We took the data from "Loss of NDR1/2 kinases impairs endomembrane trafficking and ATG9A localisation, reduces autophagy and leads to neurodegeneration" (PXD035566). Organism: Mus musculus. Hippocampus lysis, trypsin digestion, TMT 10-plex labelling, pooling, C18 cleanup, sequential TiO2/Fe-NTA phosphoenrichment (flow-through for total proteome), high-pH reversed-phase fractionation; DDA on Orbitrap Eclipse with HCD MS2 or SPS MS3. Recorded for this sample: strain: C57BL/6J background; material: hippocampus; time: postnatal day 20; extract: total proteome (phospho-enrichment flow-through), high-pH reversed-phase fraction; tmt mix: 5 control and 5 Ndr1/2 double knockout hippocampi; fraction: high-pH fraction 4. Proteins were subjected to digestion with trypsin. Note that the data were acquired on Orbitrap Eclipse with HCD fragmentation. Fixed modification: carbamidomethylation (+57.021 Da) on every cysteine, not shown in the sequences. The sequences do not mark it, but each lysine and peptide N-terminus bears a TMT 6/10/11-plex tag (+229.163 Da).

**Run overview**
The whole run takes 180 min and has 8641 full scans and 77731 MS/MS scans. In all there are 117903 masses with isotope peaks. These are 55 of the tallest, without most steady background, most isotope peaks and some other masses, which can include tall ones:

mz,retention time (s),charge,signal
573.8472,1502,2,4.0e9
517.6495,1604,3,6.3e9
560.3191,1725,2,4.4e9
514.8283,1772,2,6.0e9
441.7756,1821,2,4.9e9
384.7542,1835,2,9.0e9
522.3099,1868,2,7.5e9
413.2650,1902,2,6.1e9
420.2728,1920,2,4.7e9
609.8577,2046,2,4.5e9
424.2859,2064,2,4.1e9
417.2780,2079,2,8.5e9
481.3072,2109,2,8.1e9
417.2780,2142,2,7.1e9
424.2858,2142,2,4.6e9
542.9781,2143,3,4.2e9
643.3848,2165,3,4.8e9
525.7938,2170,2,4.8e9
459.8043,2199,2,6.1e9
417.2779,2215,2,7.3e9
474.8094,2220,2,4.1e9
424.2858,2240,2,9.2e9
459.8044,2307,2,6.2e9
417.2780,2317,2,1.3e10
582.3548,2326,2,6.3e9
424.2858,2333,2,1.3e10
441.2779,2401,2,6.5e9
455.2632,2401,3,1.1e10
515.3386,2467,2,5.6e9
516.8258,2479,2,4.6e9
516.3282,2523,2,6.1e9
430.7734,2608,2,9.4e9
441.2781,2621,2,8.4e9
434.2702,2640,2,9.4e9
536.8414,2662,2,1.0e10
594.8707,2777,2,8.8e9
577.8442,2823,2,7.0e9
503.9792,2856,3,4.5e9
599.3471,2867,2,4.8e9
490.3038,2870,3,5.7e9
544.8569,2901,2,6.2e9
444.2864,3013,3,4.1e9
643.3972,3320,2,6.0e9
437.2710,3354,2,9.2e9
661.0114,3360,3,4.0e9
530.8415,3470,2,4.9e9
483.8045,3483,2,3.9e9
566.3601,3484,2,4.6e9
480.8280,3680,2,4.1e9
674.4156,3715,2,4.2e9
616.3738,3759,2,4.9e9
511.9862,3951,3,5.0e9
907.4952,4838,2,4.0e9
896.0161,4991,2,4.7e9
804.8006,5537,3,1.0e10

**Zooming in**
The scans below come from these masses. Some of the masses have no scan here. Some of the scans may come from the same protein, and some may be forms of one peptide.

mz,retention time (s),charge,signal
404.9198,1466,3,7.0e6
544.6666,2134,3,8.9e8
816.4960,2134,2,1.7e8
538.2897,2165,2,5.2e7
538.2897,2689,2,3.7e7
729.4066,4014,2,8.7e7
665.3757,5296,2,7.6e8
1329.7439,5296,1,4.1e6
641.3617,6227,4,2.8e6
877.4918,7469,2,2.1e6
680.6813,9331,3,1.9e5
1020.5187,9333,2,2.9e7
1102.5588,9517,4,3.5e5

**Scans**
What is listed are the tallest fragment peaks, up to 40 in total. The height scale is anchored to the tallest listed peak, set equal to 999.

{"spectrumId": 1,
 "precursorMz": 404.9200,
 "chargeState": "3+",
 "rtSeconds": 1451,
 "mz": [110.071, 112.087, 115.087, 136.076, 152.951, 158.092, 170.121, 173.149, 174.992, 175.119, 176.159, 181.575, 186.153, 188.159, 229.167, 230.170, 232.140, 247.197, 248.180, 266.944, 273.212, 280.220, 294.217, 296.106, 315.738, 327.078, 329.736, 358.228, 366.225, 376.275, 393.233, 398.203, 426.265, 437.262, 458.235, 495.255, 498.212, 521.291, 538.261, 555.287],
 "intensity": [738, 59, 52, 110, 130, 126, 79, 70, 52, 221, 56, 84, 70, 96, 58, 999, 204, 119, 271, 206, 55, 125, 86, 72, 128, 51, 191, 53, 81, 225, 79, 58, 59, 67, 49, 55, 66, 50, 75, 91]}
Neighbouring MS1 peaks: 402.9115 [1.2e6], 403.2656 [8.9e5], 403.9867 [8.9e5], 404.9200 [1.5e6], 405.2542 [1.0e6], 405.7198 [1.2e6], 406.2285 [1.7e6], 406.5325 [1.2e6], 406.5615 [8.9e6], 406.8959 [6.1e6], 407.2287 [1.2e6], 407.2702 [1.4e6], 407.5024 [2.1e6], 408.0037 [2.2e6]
Top hit: KAPPQ[Deamidated]GR [confident]
Source protein: Vesicle-fusing ATPase (Nsf, P46460)
Peak assignments: 175.119 = y1+, 232.140 = y2+, 458.235 = y4+, 555.287 = y5+, 294.217 = b1++, 329.736 = b2++, 158.092 = y1-NH3+, 538.261 = y5-NH3+, 112.087 = R-NH3 immonium, 230.170 = cleaved tag

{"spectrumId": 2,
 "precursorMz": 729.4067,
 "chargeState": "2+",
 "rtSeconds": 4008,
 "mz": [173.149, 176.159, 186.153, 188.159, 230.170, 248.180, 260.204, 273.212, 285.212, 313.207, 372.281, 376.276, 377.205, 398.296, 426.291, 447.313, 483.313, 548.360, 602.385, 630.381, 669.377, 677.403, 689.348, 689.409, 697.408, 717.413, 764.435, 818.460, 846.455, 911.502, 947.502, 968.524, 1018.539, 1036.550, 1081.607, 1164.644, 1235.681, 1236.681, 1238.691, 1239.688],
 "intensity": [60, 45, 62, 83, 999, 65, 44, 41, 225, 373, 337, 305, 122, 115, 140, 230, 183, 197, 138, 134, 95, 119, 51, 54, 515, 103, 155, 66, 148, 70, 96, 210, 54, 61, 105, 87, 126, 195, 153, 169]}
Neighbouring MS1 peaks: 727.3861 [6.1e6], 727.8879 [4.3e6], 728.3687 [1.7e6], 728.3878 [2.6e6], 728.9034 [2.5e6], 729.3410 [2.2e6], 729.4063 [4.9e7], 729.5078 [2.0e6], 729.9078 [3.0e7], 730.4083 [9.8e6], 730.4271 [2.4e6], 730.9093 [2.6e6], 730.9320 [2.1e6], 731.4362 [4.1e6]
Top hit: M[Oxidation]IGFSETAK [confident]
Source protein: Vesicle-fusing ATPase (Nsf, P46460)
Peak assignments: 376.276 = y1+, 447.313 = y2+, 548.360 = y3+, 677.403 = y4+, 764.435 = y5+, 911.502 = y6+, 968.524 = y7+, 1081.607 = y8+, 377.205 = b1+, 426.291 = b2-CH4SO+, 483.313 = b3-CH4SO+, 630.381 = b4-CH4SO+, 717.413 = b5-CH4SO+, 846.455 = b6-CH4SO+, 947.502 = b7-CH4SO+, 1018.539 = b8-CH4SO+, 697.408 = prec-CH4SO++, 230.170 = cleaved tag

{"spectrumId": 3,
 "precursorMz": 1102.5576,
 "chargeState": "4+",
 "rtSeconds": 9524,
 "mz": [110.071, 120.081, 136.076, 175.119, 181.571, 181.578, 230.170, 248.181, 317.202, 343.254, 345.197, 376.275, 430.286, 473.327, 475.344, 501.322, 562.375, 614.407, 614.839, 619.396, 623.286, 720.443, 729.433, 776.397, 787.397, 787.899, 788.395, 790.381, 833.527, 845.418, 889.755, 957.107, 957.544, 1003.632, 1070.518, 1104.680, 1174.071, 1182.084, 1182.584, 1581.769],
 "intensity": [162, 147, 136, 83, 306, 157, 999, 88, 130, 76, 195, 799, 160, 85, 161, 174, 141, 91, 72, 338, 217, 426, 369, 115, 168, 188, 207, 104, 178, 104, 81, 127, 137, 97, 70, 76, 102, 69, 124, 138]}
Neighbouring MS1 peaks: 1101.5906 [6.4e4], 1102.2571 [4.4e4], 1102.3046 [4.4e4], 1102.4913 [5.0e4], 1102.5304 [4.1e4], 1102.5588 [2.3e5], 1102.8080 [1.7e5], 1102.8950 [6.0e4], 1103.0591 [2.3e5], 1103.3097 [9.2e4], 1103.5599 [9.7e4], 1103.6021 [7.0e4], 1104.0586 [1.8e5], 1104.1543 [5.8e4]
Top hit: SLALDIDRDTEDQNRYLDGMDSDFTSVTGLLTGSVK via the M+1 peak [fairly confident]
Source protein: BET1-like protein (Bet1l, O35153)
Peak assignments: 376.275 = y1+, 475.344 = y2+, 562.375 = y3+, 619.396 = y4+, 720.443 = y5+, 833.527 = y6+, 1003.632 = y8+, 1104.680 = y9+, 317.202 = b1+, 430.286 = b2+, 501.322 = b3+, 614.407 = b4+, 729.433 = b5+, 957.544 = b7+, 614.839 = b9++, 787.397 = b12++, 1182.084 = b18++, 788.395 = b18+++, 473.327 = a3+, 120.081 = F immonium, 136.076 = Y immonium, 230.170 = cleaved tag, 787.899 = b12++ iso1, 1182.584 = b18++ iso1

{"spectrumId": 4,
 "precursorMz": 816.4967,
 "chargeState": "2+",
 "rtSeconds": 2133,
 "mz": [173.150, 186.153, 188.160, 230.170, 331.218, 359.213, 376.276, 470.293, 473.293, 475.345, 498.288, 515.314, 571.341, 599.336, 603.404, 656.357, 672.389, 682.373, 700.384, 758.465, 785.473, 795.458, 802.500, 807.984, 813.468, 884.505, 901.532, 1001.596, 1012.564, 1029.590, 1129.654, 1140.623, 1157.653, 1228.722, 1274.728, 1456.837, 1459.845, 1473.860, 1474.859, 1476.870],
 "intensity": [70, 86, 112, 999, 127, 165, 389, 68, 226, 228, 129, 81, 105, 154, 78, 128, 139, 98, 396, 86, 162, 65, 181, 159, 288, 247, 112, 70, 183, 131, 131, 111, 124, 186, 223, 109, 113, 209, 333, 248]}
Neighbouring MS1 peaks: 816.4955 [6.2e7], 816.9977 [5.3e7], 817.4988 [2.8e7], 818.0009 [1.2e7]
Top hit: ERTTIAQQVK [confident]
Source protein: Vesicle-fusing ATPase (Nsf, P46460)
Peak assignments: 376.276 = y1+, 475.345 = y2+, 603.404 = y3+, 802.500 = y5+, 359.213 = b1+, 515.314 = b2+, 901.532 = b6+, 1029.590 = b7+, 1157.653 = b8+, 785.473 = y5-NH3+, 498.288 = b2-NH3+, 599.336 = b3-NH3+, 700.384 = b4-NH3+, 813.468 = b5-NH3+, 884.505 = b6-NH3+, 1012.564 = b7-NH3+, 1140.623 = b8-NH3+, 331.218 = a1+, 1001.596 = a7+, 1129.654 = a8+, 807.984 = prec-NH3++, 230.170 = cleaved tag

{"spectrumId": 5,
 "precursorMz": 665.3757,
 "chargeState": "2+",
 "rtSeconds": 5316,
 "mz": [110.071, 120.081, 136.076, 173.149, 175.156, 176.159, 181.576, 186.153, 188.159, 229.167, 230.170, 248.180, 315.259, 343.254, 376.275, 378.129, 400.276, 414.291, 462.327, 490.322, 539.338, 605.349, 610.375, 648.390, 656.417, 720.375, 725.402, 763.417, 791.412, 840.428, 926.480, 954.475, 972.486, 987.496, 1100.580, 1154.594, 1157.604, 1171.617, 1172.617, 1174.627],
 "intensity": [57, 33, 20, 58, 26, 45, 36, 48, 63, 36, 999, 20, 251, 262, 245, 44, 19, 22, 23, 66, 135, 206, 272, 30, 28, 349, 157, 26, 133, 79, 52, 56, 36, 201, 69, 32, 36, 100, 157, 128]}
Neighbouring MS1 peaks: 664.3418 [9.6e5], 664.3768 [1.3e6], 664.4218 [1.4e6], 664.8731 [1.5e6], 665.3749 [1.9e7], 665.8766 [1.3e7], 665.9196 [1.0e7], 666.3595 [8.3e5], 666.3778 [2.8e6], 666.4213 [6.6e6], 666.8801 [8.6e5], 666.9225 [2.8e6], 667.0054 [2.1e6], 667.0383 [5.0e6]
Top hit: IFDDAYK [confident]
Source protein: Vesicle-fusing ATPase (Nsf, P46460)
Peak assignments: 376.275 = y1+, 539.338 = y2+, 610.375 = y3+, 725.402 = y4+, 840.428 = y5+, 987.496 = y6+, 343.254 = b1+, 490.322 = b2+, 605.349 = b3+, 720.375 = b4+, 791.412 = b5+, 954.475 = b6+, 315.259 = a1+, 462.327 = a2+, 763.417 = a5+, 926.480 = a6+, 378.129 = internal-FDD, 120.081 = F immonium, 136.076 = Y immonium, 230.170 = cleaved tag

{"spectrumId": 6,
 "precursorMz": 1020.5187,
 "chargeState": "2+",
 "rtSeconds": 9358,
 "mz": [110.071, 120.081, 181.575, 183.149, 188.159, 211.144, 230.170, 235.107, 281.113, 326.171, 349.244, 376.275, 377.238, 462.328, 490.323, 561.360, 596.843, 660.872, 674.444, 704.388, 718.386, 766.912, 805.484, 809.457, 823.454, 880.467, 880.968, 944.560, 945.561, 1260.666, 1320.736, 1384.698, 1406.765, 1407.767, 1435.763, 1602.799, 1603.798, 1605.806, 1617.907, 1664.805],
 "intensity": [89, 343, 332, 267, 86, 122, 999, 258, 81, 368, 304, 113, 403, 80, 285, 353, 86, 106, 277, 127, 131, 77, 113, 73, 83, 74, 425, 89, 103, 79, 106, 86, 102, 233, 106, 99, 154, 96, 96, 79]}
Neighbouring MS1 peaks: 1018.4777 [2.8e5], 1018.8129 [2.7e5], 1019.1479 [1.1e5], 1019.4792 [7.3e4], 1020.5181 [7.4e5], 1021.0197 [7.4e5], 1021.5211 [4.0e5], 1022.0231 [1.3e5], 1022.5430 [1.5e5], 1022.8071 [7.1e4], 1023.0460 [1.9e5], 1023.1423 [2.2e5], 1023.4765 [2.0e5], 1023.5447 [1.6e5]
Top hit: FLALMREEGASPLDFD [fairly confident]
Source protein: Vesicle-fusing ATPase (Nsf, P46460)
Peak assignments: 281.113 = y2+, 377.238 = b1+, 490.323 = b2+, 561.360 = b3+, 674.444 = b4+, 805.484 = b5+, 880.467 = b14++, 944.560 = b6-NH3+, 349.244 = a1+, 462.328 = a2+, 326.171 = internal-PLD, 120.081 = F immonium, 230.170 = cleaved tag, 945.561 = b6-NH3+ iso1

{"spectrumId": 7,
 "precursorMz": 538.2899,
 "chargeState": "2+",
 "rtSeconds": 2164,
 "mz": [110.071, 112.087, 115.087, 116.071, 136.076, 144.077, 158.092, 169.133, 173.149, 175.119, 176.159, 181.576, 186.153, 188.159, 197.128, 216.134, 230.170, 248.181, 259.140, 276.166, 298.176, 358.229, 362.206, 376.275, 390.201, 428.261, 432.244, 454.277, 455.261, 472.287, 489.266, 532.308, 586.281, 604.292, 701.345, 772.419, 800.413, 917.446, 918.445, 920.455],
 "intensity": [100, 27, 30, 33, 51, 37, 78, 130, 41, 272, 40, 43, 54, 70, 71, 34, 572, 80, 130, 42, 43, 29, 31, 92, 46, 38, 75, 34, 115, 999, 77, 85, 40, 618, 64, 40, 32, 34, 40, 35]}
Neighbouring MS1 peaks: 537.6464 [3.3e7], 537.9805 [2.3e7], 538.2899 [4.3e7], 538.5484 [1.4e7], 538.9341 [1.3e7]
Top hit: W[Oxidation]GDPVTR [fairly confident]
Source protein: Vesicle-fusing ATPase (Nsf, P46460)
Peak assignments: 175.119 = y1+, 276.166 = y2+, 472.287 = y4+, 432.244 = b1+, 489.266 = b2+, 604.292 = b3+, 701.345 = b4+, 800.413 = b5+, 158.092 = y1-NH3+, 259.140 = y2-NH3+, 454.277 = y4-H2O+, 455.261 = y4-NH3+, 586.281 = b3-H2O+, 772.419 = a5+, 169.133 = internal-PV-CO, 197.128 = internal-PV, 298.176 = internal-PVT, 112.087 = R-NH3 immonium, 230.170 = cleaved tag

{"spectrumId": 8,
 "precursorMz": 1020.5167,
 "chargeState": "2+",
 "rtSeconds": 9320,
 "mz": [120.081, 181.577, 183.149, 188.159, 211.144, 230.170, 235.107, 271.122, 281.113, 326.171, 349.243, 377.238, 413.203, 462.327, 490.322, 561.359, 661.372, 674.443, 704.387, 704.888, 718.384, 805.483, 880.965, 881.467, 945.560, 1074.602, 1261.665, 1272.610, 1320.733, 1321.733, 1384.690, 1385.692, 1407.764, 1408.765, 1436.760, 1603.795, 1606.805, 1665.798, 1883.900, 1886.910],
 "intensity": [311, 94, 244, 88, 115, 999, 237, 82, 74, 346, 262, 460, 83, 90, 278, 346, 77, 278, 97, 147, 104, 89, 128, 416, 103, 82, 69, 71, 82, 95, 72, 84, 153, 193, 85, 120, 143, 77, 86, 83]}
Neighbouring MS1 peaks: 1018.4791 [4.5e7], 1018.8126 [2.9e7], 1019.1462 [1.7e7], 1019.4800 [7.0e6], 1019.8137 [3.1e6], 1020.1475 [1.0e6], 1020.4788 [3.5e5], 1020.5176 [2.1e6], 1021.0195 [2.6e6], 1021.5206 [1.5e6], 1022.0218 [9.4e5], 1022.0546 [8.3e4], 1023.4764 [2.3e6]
The same precursor as scan 6. Recurring here: scan 6's b1+, b2+, b3+, b4+, b5+ and y2+.
Top hit: FLALMREEGASPLDFD [fairly confident]
Source protein: Vesicle-fusing ATPase (Nsf, P46460)
Peak assignments: 281.113 = y2+, 377.238 = b1+, 490.322 = b2+, 561.359 = b3+, 674.443 = b4+, 805.483 = b5+, 349.243 = a1+, 462.327 = a2+, 326.171 = internal-PLD, 413.203 = internal-SPLD, 120.081 = F immonium, 230.170 = cleaved tag

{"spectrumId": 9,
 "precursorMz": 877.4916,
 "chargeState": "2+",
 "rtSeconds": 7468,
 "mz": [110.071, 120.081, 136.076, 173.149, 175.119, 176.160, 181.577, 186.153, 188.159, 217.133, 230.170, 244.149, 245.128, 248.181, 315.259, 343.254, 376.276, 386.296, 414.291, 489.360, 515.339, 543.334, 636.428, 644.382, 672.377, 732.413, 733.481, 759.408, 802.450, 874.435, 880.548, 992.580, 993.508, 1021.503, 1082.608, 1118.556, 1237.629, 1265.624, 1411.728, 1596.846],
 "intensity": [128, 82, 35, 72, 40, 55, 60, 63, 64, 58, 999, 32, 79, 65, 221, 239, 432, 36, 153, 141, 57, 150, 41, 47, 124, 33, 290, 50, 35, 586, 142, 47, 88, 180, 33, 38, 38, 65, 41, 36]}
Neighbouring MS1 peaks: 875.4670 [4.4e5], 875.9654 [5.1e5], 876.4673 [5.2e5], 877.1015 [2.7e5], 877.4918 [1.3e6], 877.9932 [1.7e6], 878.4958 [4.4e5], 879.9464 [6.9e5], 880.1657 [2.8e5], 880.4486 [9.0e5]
Top hit: IAEESN[Deamidated]FPFIK [confident]
Source protein: Vesicle-fusing ATPase (Nsf, P46460)
Peak assignments: 376.276 = y1+, 489.360 = y2+, 636.428 = y3+, 733.481 = y4+, 880.548 = y5+, 1082.608 = y7+, 1411.728 = y10+, 343.254 = b1+, 414.291 = b2+, 543.334 = b3+, 672.377 = b4+, 759.408 = b5+, 874.435 = b6+, 1021.503 = b7+, 1118.556 = b8+, 1265.624 = b9+, 315.259 = a1+, 386.296 = a2+, 515.339 = a3+, 644.382 = a4+, 993.508 = a7+, 1237.629 = a9+, 217.133 = internal-FP-CO, 245.128 = internal-FP, 120.081 = F immonium, 230.170 = cleaved tag

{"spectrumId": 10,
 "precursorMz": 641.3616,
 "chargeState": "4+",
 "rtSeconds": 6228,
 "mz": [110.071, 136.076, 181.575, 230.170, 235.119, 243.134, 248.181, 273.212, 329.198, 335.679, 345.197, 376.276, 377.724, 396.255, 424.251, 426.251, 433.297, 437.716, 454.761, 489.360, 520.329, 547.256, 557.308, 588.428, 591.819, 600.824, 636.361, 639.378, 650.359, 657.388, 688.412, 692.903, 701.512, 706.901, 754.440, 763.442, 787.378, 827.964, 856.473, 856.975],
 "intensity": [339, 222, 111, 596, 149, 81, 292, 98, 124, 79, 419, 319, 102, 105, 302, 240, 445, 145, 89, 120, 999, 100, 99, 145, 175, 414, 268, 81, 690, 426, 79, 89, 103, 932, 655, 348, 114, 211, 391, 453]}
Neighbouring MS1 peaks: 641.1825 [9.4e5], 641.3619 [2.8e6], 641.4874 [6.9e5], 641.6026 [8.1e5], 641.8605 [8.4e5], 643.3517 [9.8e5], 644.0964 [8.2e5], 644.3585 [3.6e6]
Top hit: N[Deamidated]SDRTPLVSVLLEGPPHSGK [confident]
Source protein: Vesicle-fusing ATPase (Nsf, P46460)
Peak assignments: 376.276 = y1+, 433.297 = y2+, 520.329 = y3+, 657.388 = y4+, 329.198 = y4++, 754.440 = y5+, 377.724 = y5++, 426.251 = y6++, 454.761 = y7++, 345.197 = b1+, 547.256 = b3+, 557.308 = b8++, 600.824 = b9++, 650.359 = b10++, 706.901 = b11++, 763.442 = b12++, 827.964 = b13++, 856.473 = b14++, 639.378 = y4-H2O+, 787.378 = b5-NH3+, 591.819 = b9-H2O++, 235.119 = internal-PH, 243.134 = internal-LE, 110.071 = H immonium, 230.170 = cleaved tag, 856.975 = b14++ iso1

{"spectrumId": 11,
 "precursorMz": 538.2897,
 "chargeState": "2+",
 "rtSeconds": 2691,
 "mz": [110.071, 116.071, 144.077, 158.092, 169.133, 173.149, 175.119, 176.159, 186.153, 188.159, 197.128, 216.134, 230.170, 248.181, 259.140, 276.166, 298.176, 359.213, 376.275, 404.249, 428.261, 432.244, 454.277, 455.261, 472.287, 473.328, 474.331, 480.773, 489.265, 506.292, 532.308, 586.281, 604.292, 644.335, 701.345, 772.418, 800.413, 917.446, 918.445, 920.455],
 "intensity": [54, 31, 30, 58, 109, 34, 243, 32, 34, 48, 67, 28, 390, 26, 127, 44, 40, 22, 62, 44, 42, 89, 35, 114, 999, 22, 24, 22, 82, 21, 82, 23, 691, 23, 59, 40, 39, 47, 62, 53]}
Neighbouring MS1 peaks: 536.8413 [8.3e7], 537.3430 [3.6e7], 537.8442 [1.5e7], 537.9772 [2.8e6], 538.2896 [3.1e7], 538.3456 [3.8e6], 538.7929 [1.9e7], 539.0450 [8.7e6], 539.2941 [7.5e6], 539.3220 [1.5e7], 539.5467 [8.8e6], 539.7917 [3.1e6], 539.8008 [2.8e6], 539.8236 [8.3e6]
The same precursor as scan 7, but 9 min later. Shared peaks include scan 7's b1+, b2+, b3+, b4+, b5+, y1+, y2+ and y4+.
Top hit: W[Oxidation]GDPVTR [fairly confident]
Source protein: Vesicle-fusing ATPase (Nsf, P46460)
Peak assignments: 175.119 = y1+, 276.166 = y2+, 472.287 = y4+, 644.335 = y6+, 432.244 = b1+, 489.265 = b2+, 604.292 = b3+, 701.345 = b4+, 800.413 = b5+, 158.092 = y1-NH3+, 259.140 = y2-NH3+, 454.277 = y4-H2O+, 455.261 = y4-NH3+, 586.281 = b3-H2O+, 404.249 = a1+, 772.418 = a5+, 169.133 = internal-PV-CO, 197.128 = internal-PV, 298.176 = internal-PVT, 230.170 = cleaved tag

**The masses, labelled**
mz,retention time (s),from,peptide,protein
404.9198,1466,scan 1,KAPPQ[Deamidated]GR,Nsf
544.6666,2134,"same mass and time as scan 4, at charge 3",ERTTIAQQVK,Nsf
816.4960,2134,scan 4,ERTTIAQQVK,Nsf
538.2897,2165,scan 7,W[Oxidation]GDPVTR,Nsf
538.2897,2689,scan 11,W[Oxidation]GDPVTR,Nsf
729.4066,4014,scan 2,M[Oxidation]IGFSETAK,Nsf
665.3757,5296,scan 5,IFDDAYK,Nsf
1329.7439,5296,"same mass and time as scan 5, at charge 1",IFDDAYK,Nsf
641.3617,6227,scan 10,N[Deamidated]SDRTPLVSVLLEGPPHSGK,Nsf
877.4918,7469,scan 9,IAEESN[Deamidated]FPFIK,Nsf
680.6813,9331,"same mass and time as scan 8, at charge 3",FLALMREEGASPLDFD,Nsf
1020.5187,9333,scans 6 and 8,FLALMREEGASPLDFD,Nsf
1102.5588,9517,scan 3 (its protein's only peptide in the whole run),SLALDIDRDTEDQNRYLDGMDSDFTSVTGLLTGSVK via the M+1 peak,Bet1l (rests on one peptide)

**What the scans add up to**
- Scans 1, 2, 4, 5, 6, 7, 8, 9, 10 and 11: 8 peptides of Vesicle-fusing ATPase (Nsf, P46460). These scans cover residues 510-516, 530-549, 556-566, 573-581, 588-594, 632-638, 690-699 and 729-744 of its 744 residues.